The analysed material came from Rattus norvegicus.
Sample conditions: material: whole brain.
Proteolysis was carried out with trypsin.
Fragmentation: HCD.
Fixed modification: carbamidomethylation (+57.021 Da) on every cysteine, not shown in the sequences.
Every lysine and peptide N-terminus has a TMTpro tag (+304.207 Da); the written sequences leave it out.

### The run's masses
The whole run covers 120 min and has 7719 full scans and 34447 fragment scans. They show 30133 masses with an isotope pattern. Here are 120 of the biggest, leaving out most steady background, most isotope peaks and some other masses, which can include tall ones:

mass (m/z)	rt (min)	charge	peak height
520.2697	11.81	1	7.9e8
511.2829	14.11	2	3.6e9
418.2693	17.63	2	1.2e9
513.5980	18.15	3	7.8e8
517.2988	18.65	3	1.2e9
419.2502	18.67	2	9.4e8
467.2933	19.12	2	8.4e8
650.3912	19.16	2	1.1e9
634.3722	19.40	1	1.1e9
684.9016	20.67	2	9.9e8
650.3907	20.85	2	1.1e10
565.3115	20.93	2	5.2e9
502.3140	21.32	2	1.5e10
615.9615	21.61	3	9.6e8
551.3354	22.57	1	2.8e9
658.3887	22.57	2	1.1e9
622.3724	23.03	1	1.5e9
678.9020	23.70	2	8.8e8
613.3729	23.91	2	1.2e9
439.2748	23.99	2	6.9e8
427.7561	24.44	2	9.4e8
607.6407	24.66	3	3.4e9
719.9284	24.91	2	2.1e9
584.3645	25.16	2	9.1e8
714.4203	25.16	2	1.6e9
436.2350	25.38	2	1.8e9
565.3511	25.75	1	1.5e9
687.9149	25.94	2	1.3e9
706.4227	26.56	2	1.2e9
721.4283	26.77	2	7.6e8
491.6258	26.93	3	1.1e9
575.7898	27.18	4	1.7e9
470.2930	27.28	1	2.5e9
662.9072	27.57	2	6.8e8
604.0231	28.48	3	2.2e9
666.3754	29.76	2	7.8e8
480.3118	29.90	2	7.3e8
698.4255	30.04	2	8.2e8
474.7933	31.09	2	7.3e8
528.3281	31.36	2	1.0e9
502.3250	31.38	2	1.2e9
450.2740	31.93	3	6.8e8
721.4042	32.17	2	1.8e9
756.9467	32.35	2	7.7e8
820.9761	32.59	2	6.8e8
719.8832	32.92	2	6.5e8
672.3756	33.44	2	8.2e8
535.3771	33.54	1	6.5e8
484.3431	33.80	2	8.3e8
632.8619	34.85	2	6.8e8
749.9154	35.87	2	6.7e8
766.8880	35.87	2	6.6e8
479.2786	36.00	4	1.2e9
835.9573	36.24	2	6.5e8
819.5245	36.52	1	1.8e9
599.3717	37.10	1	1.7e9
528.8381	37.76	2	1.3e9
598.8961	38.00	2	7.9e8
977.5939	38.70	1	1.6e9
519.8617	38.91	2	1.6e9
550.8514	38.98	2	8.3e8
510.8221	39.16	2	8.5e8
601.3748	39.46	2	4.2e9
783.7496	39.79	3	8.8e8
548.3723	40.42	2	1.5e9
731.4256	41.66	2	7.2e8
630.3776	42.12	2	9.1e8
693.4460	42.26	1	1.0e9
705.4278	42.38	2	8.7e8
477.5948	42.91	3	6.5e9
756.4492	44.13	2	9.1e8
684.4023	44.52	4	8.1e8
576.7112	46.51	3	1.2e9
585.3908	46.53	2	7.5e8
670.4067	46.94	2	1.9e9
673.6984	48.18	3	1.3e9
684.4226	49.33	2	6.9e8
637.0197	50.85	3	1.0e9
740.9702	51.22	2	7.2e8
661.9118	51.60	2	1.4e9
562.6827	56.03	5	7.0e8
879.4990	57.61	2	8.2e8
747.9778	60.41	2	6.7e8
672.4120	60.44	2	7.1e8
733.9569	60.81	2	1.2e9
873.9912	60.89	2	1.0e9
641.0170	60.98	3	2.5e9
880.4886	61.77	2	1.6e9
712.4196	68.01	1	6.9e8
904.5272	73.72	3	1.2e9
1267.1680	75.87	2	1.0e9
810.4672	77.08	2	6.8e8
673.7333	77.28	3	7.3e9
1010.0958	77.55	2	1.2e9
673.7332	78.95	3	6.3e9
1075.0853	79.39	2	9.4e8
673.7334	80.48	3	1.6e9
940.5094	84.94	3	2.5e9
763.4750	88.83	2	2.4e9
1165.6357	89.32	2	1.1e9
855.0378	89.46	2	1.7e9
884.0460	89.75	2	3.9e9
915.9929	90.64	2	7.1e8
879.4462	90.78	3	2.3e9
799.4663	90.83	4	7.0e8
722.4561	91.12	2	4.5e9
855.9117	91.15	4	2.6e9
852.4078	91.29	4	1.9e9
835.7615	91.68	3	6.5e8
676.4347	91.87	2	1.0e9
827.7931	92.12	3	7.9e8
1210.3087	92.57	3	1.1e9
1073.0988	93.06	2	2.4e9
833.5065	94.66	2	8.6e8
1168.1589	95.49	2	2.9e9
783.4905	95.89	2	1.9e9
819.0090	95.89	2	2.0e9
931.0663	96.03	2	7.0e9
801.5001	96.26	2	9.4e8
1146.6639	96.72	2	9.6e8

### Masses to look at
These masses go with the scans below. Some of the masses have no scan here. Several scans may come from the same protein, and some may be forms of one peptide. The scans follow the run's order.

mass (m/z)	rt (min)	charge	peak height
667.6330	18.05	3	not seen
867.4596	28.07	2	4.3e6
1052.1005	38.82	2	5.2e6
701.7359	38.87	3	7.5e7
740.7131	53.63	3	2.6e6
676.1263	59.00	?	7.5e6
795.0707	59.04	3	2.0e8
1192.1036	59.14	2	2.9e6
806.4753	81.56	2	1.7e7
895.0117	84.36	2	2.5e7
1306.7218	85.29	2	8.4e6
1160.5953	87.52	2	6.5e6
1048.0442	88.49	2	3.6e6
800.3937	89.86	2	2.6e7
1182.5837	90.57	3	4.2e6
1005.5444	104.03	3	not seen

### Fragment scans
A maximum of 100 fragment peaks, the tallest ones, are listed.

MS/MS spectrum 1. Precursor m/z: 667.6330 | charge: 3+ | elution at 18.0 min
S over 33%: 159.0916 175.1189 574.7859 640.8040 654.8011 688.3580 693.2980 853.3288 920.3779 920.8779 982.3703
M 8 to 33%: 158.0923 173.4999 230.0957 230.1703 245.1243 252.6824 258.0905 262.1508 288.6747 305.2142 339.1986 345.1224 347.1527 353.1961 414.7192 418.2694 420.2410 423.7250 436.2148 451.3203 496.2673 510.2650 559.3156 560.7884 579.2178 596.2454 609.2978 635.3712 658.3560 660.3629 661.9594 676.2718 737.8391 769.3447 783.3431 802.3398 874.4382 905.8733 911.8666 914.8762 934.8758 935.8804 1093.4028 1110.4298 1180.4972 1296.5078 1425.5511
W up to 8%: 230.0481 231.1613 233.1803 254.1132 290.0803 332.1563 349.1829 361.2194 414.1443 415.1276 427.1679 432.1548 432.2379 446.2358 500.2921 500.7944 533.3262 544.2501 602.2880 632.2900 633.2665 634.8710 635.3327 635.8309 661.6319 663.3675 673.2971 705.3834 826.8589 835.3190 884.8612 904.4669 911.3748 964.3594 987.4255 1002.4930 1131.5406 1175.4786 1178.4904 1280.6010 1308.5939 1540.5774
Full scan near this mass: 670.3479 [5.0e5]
First choice: RDEWQECPCSSSR
Confidence: 99%
Source protein: Kelch repeat and BTB domain containing 11 (Kbtbd11, D4A5J1)
Labelled peaks:
mz,ion
158.0923,y1-NH3
159.0916,imm. W
175.1189,y1
230.0957,CP-CO internal
231.1613,b1^2+
245.1243,y2-NH3
258.0905,CP internal
262.1508,y2
288.6747,b2^2+
290.0803,EC internal
305.2142,whole tag
332.1563,y3-NH3
345.1224,PCS internal
347.1527,y6^2+
349.1829,y3
353.1961,b3^2+
427.1679,y7^2+
432.1548,PCSS internal
436.2148,y4
446.2358,b4^2+
510.2650,b5^2+
559.3156,b2-NH3
574.7859,b6^2+
579.2178,y5-NH3
596.2454,y5
654.8011,b7^2+
661.6319,precursor-H2O^3+
661.9594,precursor-NH3^3+
676.2718,y6-NH3
688.3580,b3-NH3
693.2980,y6
705.3834,b3
783.3431,b9^2+
826.8589,b10^2+
835.3190,y7-H2O
853.3288,y7
874.4382,b4-NH3
964.3594,y8-H2O
982.3703,y8
1002.4930,b5-NH3
1093.4028,y9-NH3
1110.4298,y9
1131.5406,b6-NH3
1280.6010,a7
1296.5078,y10
1308.5939,b7
1425.5511,y11
1540.5774,y12

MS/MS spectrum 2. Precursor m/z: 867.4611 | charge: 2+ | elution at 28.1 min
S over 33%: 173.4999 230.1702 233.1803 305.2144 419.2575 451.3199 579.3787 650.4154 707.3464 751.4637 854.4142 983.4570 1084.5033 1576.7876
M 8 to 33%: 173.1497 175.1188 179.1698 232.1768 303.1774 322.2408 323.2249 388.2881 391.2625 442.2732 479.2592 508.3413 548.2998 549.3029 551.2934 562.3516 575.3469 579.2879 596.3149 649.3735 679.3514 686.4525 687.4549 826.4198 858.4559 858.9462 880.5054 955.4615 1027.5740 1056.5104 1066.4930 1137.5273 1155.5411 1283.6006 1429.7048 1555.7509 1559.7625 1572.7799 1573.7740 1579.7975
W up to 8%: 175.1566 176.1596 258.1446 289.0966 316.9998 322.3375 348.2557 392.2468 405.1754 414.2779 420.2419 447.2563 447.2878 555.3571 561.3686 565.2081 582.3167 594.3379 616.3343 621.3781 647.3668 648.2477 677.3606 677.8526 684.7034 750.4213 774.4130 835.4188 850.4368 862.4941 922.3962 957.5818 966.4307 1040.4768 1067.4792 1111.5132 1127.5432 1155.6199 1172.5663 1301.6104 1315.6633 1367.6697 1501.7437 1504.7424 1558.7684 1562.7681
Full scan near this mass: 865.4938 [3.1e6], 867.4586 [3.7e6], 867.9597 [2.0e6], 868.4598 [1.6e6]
First choice: NCQFETAQK
Confidence: 99%
Source protein: Disintegrin and metalloproteinase domain-containing protein 17 (Adam17, Q9Z1K9)
Labelled peaks:
mz,ion
289.0966,CQ internal
305.2144,whole tag
391.2625,a1
405.1754,QFE internal
419.2575,b1
451.3199,y1
551.2934,a2
561.3686,y2-H2O
562.3516,y2-NH3
565.2081,CQFE internal
579.2879,b2
579.3787,y2
650.4154,y3
679.3514,a3
707.3464,b3
751.4637,y4
826.4198,a4
854.4142,b4
858.4559,precursor-H2O^2+
858.9462,precursor-NH3^2+
862.4941,y5-H2O
880.5054,y5
955.4615,a5
966.4307,b5-NH3
983.4570,b5
1027.5740,y6
1056.5104,a6
1066.4930,b6-H2O
1067.4792,b6-NH3
1084.5033,b6
1127.5432,a7
1137.5273,b7-H2O
1155.5411,b7
1283.6006,b8
1315.6633,y8

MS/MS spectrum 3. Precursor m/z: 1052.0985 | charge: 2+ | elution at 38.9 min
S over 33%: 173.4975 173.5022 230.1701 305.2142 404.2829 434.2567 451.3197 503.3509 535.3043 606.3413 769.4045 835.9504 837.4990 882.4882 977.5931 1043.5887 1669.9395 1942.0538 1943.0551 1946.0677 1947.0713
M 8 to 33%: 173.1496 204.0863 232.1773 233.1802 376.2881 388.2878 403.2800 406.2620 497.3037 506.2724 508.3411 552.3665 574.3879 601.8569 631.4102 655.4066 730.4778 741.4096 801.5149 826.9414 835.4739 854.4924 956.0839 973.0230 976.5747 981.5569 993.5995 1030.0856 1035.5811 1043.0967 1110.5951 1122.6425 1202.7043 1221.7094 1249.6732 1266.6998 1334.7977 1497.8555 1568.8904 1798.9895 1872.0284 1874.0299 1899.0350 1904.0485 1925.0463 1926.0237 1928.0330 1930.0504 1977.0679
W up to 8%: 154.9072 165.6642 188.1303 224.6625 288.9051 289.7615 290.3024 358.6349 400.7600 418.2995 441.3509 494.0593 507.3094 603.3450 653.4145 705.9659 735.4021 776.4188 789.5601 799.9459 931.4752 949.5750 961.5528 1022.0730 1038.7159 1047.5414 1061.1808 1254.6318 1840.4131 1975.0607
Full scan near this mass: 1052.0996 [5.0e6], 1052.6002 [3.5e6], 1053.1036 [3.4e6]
First choice: ETAYIVERPSTTK
Confidence: 99%
Source protein: Mitochondrial fission regulator 2 (Bclaf1, A0A0G2K1G0)
Labelled peaks:
mz,ion
305.2142,whole tag
406.2620,a1
434.2567,b1
451.3197,y1
497.3037,y6^2+
507.3094,a2
535.3043,b2
552.3665,y2
606.3413,b3
653.4145,y3
741.4096,a4
769.4045,b4
776.4188,b11^2+
826.9414,b12^2+
835.4739,y12^2+
837.4990,y5
854.4924,a5
882.4882,b5
976.5747,y6-NH3
981.5569,b6
993.5995,y6
1043.0967,precursor-H2O^2+
1043.5887,precursor-NH3^2+
1110.5951,b7
1122.6425,y7
1221.7094,y8
1249.6732,b8-NH3
1266.6998,b8
1334.7977,y9
1497.8555,y10
1568.8904,y11
1669.9395,y12

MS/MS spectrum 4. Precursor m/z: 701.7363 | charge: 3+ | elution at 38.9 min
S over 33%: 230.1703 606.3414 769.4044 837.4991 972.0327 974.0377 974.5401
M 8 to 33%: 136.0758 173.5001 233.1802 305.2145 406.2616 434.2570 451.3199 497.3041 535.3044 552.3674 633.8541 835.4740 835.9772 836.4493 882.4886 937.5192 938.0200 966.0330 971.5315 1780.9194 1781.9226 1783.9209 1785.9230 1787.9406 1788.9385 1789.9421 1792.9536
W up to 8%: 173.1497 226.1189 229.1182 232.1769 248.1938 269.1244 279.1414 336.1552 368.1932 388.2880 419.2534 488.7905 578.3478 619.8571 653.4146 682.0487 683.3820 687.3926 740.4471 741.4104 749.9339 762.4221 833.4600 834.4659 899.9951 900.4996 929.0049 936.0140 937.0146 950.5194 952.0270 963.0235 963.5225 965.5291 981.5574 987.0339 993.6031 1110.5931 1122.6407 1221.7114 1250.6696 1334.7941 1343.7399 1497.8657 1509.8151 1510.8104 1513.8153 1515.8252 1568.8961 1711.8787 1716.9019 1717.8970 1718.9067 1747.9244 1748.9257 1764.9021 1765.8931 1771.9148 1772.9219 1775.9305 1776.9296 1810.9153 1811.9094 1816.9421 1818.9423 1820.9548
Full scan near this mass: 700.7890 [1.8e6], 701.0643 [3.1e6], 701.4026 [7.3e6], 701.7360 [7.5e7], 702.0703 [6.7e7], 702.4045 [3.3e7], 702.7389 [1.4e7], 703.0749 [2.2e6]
Same neutral mass as scan 3, at another charge and at about the same time. Recurring here: scan 3's y6, y6^2+, y7, y8, y9, y10, y11 and y12^2+.
First choice: ETAYIVERPSTTK
Confidence: 99%
Source protein: Mitochondrial fission regulator 2 (Bclaf1, A0A0G2K1G0)
Labelled peaks:
mz,ion
136.0758,imm. Y
305.2145,whole tag
336.1552,TAY internal
406.2616,a1
419.2534,y5^2+
434.2570,b1
451.3199,y1
488.7905,y6-NH3^2+
497.3041,y6^2+
535.3044,b2
552.3674,y2
578.3478,a3
606.3414,b3
633.8541,b8^2+
653.4146,y3
740.4471,y4
741.4104,a4
769.4044,b4
835.4740,y12^2+
835.9772,y12^2+ isotope
837.4991,y5
882.4886,b5
981.5574,b6
993.6031,y6
1110.5931,b7
1122.6407,y7
1221.7114,y8
1334.7941,y9
1497.8657,y10
1568.8961,y11

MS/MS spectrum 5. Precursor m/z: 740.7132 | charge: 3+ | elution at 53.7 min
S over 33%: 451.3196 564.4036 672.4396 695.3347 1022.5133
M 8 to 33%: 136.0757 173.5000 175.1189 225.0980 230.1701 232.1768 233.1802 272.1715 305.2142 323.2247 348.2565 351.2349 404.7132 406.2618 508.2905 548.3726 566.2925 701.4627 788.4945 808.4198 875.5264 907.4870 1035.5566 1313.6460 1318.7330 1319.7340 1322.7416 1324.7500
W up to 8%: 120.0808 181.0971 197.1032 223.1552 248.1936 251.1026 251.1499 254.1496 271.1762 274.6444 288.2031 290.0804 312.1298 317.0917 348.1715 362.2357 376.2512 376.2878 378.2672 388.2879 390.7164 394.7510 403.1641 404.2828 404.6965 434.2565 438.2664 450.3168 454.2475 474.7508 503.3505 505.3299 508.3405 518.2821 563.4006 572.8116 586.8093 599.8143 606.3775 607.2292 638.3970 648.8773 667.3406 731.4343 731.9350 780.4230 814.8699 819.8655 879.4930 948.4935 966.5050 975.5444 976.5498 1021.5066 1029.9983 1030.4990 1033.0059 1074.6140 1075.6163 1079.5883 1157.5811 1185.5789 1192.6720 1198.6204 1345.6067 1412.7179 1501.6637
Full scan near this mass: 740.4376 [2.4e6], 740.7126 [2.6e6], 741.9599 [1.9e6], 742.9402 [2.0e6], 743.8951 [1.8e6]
First choice: TCEIVDYCSSHLK
Confidence: 99%
Source protein: LDL receptor related protein 1B (Lrp1b, F1M443)
Labelled peaks:
mz,ion
136.0757,imm. Y
197.1032,SH-CO internal
223.1552,HL-CO internal
225.0980,SH internal
251.1499,HL internal
290.0804,CE internal
305.2142,whole tag
312.1298,SSH internal
351.2349,y3^2+
378.2672,a1
394.7510,y4^2+
403.1641,CEI internal
406.2618,b1
438.2664,y5^2+
451.3196,y1
518.2821,y6^2+
564.4036,y2
566.2925,b2
599.8143,y7^2+
667.3406,a3
695.3347,b3
701.4627,y3
780.4230,a4
788.4945,y4
808.4198,b4
819.8655,b11-H2O^2+
875.5264,y5
879.4930,a5
907.4870,b5
1022.5133,b6
1035.5566,y6
1157.5811,a7
1185.5789,b7
1198.6204,y7
1313.6460,y8
1345.6067,b8
1412.7179,y9
1501.6637,b10-H2O

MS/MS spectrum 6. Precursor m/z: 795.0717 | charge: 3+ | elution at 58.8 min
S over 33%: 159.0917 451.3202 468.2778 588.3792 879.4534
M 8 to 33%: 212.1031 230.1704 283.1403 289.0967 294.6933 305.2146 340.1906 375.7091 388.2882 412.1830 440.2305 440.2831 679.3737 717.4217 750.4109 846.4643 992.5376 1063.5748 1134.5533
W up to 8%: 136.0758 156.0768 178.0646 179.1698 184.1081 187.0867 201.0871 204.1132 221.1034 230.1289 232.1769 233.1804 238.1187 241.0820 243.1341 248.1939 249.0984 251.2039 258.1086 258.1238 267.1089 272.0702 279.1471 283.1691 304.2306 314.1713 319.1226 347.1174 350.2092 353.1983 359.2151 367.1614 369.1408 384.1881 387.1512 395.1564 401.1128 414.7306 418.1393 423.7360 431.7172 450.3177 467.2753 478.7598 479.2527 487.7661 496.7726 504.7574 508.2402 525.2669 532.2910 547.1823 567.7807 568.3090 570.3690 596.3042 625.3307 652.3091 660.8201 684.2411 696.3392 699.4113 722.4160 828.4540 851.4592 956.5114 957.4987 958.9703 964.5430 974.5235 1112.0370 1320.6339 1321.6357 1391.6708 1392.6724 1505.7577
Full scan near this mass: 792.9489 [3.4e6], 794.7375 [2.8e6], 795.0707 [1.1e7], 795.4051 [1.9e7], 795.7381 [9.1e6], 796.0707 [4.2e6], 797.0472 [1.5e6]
First choice: YPNAELAWCQEEHK
Confidence: 99%
Source protein: 2-oxoglutarate dehydrogenase complex component E1 (Ogdh, Q5XI78)
Labelled peaks:
mz,ion
136.0758,imm. Y
159.0917,imm. W
184.1081,PN-CO internal
201.0871,AE internal
212.1031,PN internal
230.1289,AW-CO internal
243.1341,EL internal
249.0984,EH-H2O internal
258.1086,QE internal
258.1238,AW internal
267.1089,EH internal
283.1403,PNA internal
289.0967,CQ internal
294.6933,y2^2+
305.2146,whole tag
314.1713,AEL internal
319.1226,WC-CO internal
347.1174,WC internal
350.2092,y3-H2O^2+
359.2151,y3^2+
369.1408,QEE-H2O internal
387.1512,QEE internal
412.1830,PNAE internal
414.7306,y4-H2O^2+
418.1393,CQE internal
423.7360,y4^2+
440.2831,a1
451.3202,y1
468.2778,b1
478.7598,y5-H2O^2+
479.2527,y5-NH3^2+
487.7661,y5^2+
525.2669,PNAEL internal
547.1823,CQEE internal
567.7807,y6^2+
570.3690,y2-H2O
588.3792,y2
596.3042,PNAELA internal
652.3091,y7-NH3^2+
660.8201,y7^2+
679.3737,b3
696.3392,y8^2+
699.4113,y3-H2O
717.4217,y3
722.4160,a4
750.4109,b4
828.4540,y4-H2O
846.4643,y4
851.4592,a5
879.4534,b5
956.5114,y5-H2O
957.4987,y5-NH3
964.5430,a6
974.5235,y5
992.5376,b6
1063.5748,b7
1134.5533,y6
1320.6339,y7
1321.6357,y7 isotope
1391.6708,y8
1392.6724,y8 isotope

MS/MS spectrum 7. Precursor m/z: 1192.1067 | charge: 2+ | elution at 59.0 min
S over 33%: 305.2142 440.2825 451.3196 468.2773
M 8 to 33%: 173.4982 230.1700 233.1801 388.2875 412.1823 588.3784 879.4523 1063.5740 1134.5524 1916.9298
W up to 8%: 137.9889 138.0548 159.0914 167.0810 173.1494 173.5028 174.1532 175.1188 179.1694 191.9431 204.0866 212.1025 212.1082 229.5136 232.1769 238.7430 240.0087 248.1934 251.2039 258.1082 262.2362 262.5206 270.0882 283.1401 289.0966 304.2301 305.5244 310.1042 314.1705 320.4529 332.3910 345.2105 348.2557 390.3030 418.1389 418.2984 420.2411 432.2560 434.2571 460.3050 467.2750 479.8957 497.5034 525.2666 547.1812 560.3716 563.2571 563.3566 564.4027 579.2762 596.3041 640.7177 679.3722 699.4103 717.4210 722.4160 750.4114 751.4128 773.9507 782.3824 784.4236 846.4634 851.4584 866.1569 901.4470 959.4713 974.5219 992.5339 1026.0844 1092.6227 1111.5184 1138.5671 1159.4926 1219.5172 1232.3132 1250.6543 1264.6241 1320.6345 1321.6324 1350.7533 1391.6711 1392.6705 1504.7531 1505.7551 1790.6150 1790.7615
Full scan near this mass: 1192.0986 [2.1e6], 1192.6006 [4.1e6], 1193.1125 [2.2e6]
The same neutral mass as scan 6, in a different charge state and at about the same time. Shared peaks include that scan's y1, y2, y3, y4, y5, y6, y7 and y8.
First choice: YPNAELAWCQEEHK
Confidence: 99%
Source protein: 2-oxoglutarate dehydrogenase complex component E1 (Ogdh, Q5XI78)
Labelled peaks:
mz,ion
159.0914,imm. W
212.1025,PN internal
258.1082,QE internal
283.1401,PNA internal
289.0966,CQ internal
305.2142,whole tag
314.1705,AEL internal
412.1823,PNAE internal
418.1389,CQE internal
440.2825,a1
451.3196,y1
468.2773,b1
525.2666,PNAEL internal
547.1812,CQEE internal
588.3784,y2
596.3041,PNAELA internal
679.3722,b3
699.4103,y3-H2O
717.4210,y3
722.4160,a4
750.4114,b4
846.4634,y4
851.4584,a5
879.4523,b5
974.5219,y5
992.5339,b6
1063.5740,b7
1134.5524,y6
1320.6345,y7
1321.6324,y7 isotope
1391.6711,y8
1392.6705,y8 isotope
1504.7531,y9
1505.7551,y9 isotope

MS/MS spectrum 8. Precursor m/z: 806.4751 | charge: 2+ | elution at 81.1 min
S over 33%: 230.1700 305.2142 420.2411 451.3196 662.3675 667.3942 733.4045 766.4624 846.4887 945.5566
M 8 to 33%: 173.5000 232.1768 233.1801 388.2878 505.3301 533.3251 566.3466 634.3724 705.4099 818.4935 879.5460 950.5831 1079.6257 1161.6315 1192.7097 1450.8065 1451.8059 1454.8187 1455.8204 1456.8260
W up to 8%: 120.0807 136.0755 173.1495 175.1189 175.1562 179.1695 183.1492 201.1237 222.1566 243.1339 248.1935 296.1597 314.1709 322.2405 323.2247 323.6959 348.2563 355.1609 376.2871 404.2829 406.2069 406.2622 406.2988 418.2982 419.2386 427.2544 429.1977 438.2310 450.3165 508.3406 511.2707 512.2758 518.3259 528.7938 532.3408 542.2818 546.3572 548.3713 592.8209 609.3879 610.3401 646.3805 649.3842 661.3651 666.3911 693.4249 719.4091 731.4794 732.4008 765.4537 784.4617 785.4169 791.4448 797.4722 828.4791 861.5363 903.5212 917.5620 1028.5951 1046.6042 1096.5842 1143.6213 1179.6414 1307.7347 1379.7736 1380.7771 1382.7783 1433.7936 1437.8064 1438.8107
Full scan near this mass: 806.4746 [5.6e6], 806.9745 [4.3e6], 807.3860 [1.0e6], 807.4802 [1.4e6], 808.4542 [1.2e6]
First choice: DLEALVTDK
Confidence: 99%
Source protein: Phosphoglucomutase 5 (Pgm5, A0A8I6AHF8)
Labelled peaks:
mz,ion
201.1237,VT internal
243.1339,LE internal
296.1597,LEA-H2O internal
305.2142,whole tag
314.1709,LEA internal
420.2411,b1
427.2544,LEAL internal
451.3196,y1
505.3301,a2
533.3251,b2
566.3466,y2
634.3724,a3
649.3842,y3-H2O
662.3675,b3
667.3942,y3
705.4099,a4
733.4045,b4
766.4624,y4
797.4722,precursor-H2O^2+
818.4935,a5
828.4791,b5-H2O
846.4887,b5
861.5363,y5-H2O
879.5460,y5
917.5620,a6
945.5566,b6
950.5831,y6
1028.5951,b7-H2O
1046.6042,b7
1079.6257,y7
1143.6213,b8-H2O
1161.6315,b8
1192.7097,y8

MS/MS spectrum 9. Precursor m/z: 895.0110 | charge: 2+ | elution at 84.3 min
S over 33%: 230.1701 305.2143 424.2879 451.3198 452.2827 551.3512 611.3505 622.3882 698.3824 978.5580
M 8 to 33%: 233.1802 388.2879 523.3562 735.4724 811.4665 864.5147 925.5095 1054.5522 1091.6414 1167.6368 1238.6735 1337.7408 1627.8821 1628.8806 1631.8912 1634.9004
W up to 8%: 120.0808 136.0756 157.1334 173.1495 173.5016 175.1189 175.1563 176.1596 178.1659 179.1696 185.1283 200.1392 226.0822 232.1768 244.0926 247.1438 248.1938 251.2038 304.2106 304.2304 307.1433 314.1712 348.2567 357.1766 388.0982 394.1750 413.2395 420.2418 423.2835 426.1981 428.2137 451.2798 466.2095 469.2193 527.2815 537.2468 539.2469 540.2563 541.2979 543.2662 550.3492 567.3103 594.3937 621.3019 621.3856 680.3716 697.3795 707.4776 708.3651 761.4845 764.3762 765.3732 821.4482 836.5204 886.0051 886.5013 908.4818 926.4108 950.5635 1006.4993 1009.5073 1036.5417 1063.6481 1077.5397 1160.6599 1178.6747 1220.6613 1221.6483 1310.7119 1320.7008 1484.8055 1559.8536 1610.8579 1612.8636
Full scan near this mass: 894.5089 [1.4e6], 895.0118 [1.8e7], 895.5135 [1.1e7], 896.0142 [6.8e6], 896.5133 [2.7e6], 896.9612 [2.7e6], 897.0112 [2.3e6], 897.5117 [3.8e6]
First choice: FVALENISCK
Confidence: 99%
Source protein: Nuclear protein localization protein 4 homolog (Nploc4, Q9ES54)
Labelled peaks:
mz,ion
120.0808,imm. F
157.1334,AL-CO internal
185.1283,AL internal
226.0822,EN-H2O internal
244.0926,EN internal
305.2143,whole tag
314.1712,ALE internal
357.1766,LEN internal
413.2395,VALE internal
424.2879,a1
428.2137,ALEN internal
451.3198,y1
452.2827,b1
523.3562,a2
551.3512,b2
594.3937,a3
611.3505,y2
622.3882,b3
680.3716,y3-H2O
698.3824,y3
707.4776,a4
735.4724,b4
811.4665,y4
836.5204,a5
864.5147,b5
886.0051,precursor-H2O^2+
886.5013,precursor-NH3^2+
908.4818,y5-NH3
925.5095,y5
950.5635,a6
978.5580,b6
1036.5417,y6-H2O
1054.5522,y6
1063.6481,a7
1091.6414,b7
1160.6599,b8-H2O
1167.6368,y7
1178.6747,b8
1220.6613,y8-H2O
1221.6483,y8-NH3
1238.6735,y8
1320.7008,b9-H2O
1337.7408,y9

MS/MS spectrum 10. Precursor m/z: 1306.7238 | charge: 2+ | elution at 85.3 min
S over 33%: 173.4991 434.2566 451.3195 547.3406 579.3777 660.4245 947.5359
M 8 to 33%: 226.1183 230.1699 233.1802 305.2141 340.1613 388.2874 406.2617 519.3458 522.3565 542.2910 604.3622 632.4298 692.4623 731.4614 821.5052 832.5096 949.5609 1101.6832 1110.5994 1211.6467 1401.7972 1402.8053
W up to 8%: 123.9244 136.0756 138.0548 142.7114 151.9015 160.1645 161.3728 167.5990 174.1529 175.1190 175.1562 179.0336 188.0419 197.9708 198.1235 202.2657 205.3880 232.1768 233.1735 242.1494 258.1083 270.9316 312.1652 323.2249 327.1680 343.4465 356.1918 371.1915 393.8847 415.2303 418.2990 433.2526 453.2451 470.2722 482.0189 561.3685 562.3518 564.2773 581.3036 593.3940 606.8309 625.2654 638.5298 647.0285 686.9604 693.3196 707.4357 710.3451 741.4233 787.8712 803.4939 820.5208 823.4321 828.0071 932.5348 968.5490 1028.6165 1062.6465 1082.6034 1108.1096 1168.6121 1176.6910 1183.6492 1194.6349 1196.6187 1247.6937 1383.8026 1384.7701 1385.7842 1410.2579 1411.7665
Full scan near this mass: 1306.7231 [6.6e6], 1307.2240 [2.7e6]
First choice: EIIATDYTPQNLQELQK
Confidence: 99%
Source protein: Similar to indolethylamine N-methyltransferase, isoform CRA_a (Inmt, A6K0X3)
Labelled peaks:
mz,ion
136.0756,imm. Y
198.1235,PQ-CO internal
226.1183,PQ internal
242.1494,LQ internal
258.1083,QE internal
305.2141,whole tag
327.1680,TPQ internal
340.1613,PQN internal
356.1918,QNL internal
371.1915,LQE internal
406.2617,a1
434.2566,b1
451.3195,y1
453.2451,PQNL internal
519.3458,a2
547.3406,b2
561.3685,y2-H2O
562.3518,y2-NH3
579.3777,y2
581.3036,PQNLQ internal
632.4298,a3
660.4245,b3
692.4623,y3
710.3451,PQNLQE internal
731.4614,b4
803.4939,y4-H2O
821.5052,y4
832.5096,b5
932.5348,y5-NH3
947.5359,b6
949.5609,y5
1062.6465,y6
1082.6034,a7
1110.5994,b7
1176.6910,y7
1183.6492,a8
1211.6467,b8
1383.8026,y9-H2O
1384.7701,y9-NH3
1385.7842,y9-NH3 isotope
1401.7972,y9
1402.8053,y9 isotope

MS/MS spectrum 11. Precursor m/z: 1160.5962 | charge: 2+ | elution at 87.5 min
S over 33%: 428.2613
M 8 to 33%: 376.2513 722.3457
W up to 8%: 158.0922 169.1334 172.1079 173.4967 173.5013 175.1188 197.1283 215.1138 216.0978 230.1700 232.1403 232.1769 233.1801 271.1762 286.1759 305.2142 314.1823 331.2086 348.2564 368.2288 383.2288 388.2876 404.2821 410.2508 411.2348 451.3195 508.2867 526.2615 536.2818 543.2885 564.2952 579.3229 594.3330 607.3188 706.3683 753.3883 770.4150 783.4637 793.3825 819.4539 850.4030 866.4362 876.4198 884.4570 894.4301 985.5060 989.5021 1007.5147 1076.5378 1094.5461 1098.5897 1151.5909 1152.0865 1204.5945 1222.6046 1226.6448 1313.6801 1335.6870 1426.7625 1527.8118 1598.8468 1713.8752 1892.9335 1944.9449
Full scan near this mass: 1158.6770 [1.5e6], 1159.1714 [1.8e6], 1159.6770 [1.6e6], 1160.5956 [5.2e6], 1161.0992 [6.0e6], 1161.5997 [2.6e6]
First choice: ACADATLSQITNNIDPVGR
Confidence: 99%
Source protein: Guanine nucleotide-binding protein G(I)/G(S)/G(T) subunit beta-1 (Gnb1, P54311)
Labelled peaks:
mz,ion
158.0922,y1-NH3
169.1334,PV-CO internal
175.1188,y1
197.1283,PV internal
215.1138,y2-NH3
216.0978,SQ internal
232.1403,y2
286.1759,ATL internal
305.2142,whole tag
314.1823,y3-NH3
331.2086,y3
348.2564,a1
376.2513,b1
410.2508,y4-H2O
411.2348,y4-NH3
428.2613,y4
508.2867,a2
526.2615,y5-NH3
536.2818,b2
543.2885,y5
579.3229,a3
607.3188,b3
722.3457,b4
753.3883,y7-NH3
770.4150,y7
793.3825,b5
866.4362,a6
876.4198,b6-H2O
884.4570,y8
894.4301,b6
985.5060,y9
989.5021,b7-H2O
1007.5147,b7
1076.5378,b8-H2O
1094.5461,b8
1098.5897,y10
1151.5909,precursor-H2O^2+
1152.0865,precursor-NH3^2+
1204.5945,b9-H2O
1222.6046,b9
1226.6448,y11
1313.6801,y12
1335.6870,b10
1426.7625,y13
1527.8118,y14
1598.8468,y15
1713.8752,y16
1892.9335,b15
1944.9449,y18

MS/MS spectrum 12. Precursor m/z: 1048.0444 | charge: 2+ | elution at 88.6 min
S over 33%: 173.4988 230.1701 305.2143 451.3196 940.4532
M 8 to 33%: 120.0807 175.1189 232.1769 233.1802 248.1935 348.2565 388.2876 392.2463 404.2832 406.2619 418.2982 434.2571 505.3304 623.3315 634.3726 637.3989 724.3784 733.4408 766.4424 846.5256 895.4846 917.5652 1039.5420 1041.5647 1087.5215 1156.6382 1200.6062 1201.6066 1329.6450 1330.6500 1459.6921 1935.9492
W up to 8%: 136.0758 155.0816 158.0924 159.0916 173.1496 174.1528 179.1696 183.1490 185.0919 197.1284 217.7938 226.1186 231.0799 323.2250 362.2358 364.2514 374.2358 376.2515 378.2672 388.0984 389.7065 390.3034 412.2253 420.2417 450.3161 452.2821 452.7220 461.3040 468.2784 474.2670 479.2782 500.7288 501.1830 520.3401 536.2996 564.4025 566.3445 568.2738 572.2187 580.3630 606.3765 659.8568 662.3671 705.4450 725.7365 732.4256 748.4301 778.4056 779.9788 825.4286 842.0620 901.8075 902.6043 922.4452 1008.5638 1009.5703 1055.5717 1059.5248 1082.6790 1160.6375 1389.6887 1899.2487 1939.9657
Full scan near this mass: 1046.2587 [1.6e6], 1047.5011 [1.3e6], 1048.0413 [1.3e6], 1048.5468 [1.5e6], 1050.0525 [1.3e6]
First choice: SSGSTTDFLEEWK
Confidence: 99%
Source protein: PRKC apoptosis WT1 regulator protein (Pawr, Q62627)
Labelled peaks:
mz,ion
120.0807,imm. F
159.0916,imm. W
305.2143,whole tag
364.2514,a1
392.2463,b1
451.3196,y1
479.2782,b2
536.2996,b3
623.3315,b4
637.3989,y2
724.3784,b5
748.4301,y3-H2O
766.4424,y3
825.4286,b6
895.4846,y4
922.4452,b7-H2O
940.4532,b7
1008.5638,y5
1009.5703,y5 isotope
1059.5248,a8
1087.5215,b8
1200.6062,b9
1201.6066,b9 isotope
1329.6450,b10
1330.6500,b10 isotope

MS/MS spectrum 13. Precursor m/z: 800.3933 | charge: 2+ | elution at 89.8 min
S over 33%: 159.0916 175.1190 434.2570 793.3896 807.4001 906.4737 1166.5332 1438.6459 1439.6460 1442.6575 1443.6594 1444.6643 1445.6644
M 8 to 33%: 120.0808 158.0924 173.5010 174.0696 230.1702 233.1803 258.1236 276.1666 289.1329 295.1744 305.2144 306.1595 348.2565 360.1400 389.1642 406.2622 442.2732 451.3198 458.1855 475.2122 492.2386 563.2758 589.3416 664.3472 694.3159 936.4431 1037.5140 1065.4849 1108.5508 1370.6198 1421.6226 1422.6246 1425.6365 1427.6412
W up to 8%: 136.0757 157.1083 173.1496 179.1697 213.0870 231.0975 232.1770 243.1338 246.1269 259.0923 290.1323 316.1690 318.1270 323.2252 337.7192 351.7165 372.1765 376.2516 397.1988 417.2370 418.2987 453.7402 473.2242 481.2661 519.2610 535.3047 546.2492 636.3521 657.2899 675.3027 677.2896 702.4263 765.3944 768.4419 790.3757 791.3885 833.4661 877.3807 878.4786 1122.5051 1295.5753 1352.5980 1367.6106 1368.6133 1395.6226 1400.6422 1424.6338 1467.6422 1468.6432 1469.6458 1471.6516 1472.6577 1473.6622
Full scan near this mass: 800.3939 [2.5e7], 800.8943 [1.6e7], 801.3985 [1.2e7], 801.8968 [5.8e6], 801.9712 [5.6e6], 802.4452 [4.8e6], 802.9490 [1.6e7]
First choice: ETEELMAWMR
Confidence: 99%
Source protein: Heat shock protein 75 kDa, mitochondrial (Trap1, Q5XHZ0)
Labelled peaks:
mz,ion
157.1083,y1-H2O
158.0924,y1-NH3
159.0916,imm. W
175.1190,y1
213.0870,TE-H2O internal
231.0975,TE internal
243.1338,EL internal
258.1236,AW internal
259.0923,EE internal
289.1329,y2-NH3
290.1323,WM-CO internal
305.2144,whole tag
306.1595,y2
316.1690,LMA internal
318.1270,WM internal
360.1400,TEE internal
372.1765,EEL internal
389.1642,MAW internal
406.2622,a1
434.2570,b1
473.2242,TEEL internal
475.2122,y3-NH3
492.2386,y3
535.3047,b2
546.2492,y4-NH3
563.2758,y4
636.3521,a3
664.3472,b3
677.2896,y5-NH3
694.3159,y5
765.3944,a4
790.3757,y6-NH3
791.3885,precursor-H2O^2+
793.3896,b4
807.4001,y6
878.4786,a5
906.4737,b5
936.4431,y7
1037.5140,b6
1065.4849,y8
1108.5508,b7
1166.5332,y9

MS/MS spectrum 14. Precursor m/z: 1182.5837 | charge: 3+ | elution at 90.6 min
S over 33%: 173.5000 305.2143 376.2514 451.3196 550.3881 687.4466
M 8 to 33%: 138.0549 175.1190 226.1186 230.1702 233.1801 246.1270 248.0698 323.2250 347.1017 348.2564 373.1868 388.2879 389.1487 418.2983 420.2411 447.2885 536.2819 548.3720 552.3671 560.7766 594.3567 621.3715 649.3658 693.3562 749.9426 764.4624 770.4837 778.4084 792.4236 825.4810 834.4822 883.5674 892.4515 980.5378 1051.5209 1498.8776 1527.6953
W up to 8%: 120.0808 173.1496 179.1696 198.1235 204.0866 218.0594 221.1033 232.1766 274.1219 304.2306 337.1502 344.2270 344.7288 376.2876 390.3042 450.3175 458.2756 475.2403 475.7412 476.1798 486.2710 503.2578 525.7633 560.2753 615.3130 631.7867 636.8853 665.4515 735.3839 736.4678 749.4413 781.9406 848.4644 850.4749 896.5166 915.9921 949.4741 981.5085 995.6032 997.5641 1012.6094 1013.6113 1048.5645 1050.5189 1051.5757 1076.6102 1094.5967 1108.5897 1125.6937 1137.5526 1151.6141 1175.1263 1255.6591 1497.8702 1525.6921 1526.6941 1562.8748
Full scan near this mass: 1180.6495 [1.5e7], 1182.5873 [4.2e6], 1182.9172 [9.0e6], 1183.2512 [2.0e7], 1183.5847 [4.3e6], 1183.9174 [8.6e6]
First choice: ACIENGTSCIDICGEPQFLELM(+15.99)HVK
Confidence: 99%
Source protein: Saccharopine dehydrogenase-like oxidoreductase (Sccpdh, Q6AY30)
Labelled peaks:
mz,ion
120.0808,imm. F
305.2143,whole tag
344.2270,y3^2+
347.1017,CGE internal
348.2564,a1
373.1868,PQF internal
376.2514,b1
389.1487,CID internal
451.3196,y1
476.1798,SCID internal
486.2710,PQFL internal
536.2819,b2
550.3881,y2
615.3130,PQFLE internal
621.3715,a3
649.3658,b3
687.4466,y3
770.4837,y4-CH4SO
778.4084,b4
834.4822,y4
883.5674,y5-CH4SO
892.4515,b5
949.4741,b6
1012.6094,y6-CH4SO
1013.6113,y6-CH4SO isotope
1050.5189,b7
1076.6102,y6
1125.6937,y7-CH4SO
1137.5526,b8
1497.8702,y10-CH4SO
1498.8776,y10-CH4SO isotope
1525.6921,b11
1526.6941,b11 isotope
1527.6953,b11 2nd isotope

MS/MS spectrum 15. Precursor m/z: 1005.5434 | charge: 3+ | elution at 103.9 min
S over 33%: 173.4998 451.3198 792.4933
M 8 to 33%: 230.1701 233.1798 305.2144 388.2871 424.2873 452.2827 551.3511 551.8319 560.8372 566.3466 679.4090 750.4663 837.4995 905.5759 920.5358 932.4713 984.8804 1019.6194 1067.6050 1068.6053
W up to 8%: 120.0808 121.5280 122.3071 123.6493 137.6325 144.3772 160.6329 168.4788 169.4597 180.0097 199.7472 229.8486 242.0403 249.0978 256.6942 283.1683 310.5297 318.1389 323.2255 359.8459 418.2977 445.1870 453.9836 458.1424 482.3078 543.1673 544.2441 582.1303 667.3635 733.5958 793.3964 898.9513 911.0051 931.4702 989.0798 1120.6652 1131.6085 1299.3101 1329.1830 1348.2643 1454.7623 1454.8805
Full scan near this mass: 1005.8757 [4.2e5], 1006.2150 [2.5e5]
First choice: FVQLINTVLNGDQHFM(+15.99)SALDK
Confidence: 99%
Source protein: Cullin 2 (Cul2, D4A0H4)
Labelled peaks:
mz,ion
120.0808,imm. F
305.2144,whole tag
424.2873,a1
451.3198,y1
452.2827,b1
551.3511,b2
566.3466,y2
679.4090,b3
750.4663,y4
792.4933,b4
837.4995,y5
905.5759,b5
920.5358,y6-CH4SO
1019.6194,b6
1067.6050,y7-CH4SO
1068.6053,y7-CH4SO isotope
1120.6652,b7
1131.6085,y7

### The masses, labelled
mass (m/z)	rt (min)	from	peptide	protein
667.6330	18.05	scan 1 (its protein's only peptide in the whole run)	RDEWQECPCSSSR	Kbtbd11 (rests on one peptide)
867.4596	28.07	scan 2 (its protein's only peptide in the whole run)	NCQFETAQK	Adam17 (rests on one peptide)
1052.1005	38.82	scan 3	ETAYIVERPSTTK	Bclaf1
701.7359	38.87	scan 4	ETAYIVERPSTTK	Bclaf1
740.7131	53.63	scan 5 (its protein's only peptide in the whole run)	TCEIVDYCSSHLK	Lrp1b (rests on one peptide)
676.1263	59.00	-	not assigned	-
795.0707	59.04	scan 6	YPNAELAWCQEEHK	Ogdh
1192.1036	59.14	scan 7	YPNAELAWCQEEHK	Ogdh
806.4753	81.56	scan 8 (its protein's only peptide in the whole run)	DLEALVTDK	Pgm5 (rests on one peptide)
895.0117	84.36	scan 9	FVALENISCK	Nploc4
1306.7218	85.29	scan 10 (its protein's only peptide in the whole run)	EIIATDYTPQNLQELQK	Inmt (rests on one peptide)
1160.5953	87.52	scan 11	ACADATLSQITNNIDPVGR	Gnb1
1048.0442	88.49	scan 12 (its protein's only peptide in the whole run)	SSGSTTDFLEEWK	Pawr (rests on one peptide)
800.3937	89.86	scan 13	ETEELMAWMR	Trap1
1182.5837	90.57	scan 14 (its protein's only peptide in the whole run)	ACIENGTSCIDICGEPQFLELM(+15.99)HVK	Sccpdh (rests on one peptide)
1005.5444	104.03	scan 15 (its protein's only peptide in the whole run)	FVQLINTVLNGDQHFM(+15.99)SALDK	Cul2 (rests on one peptide)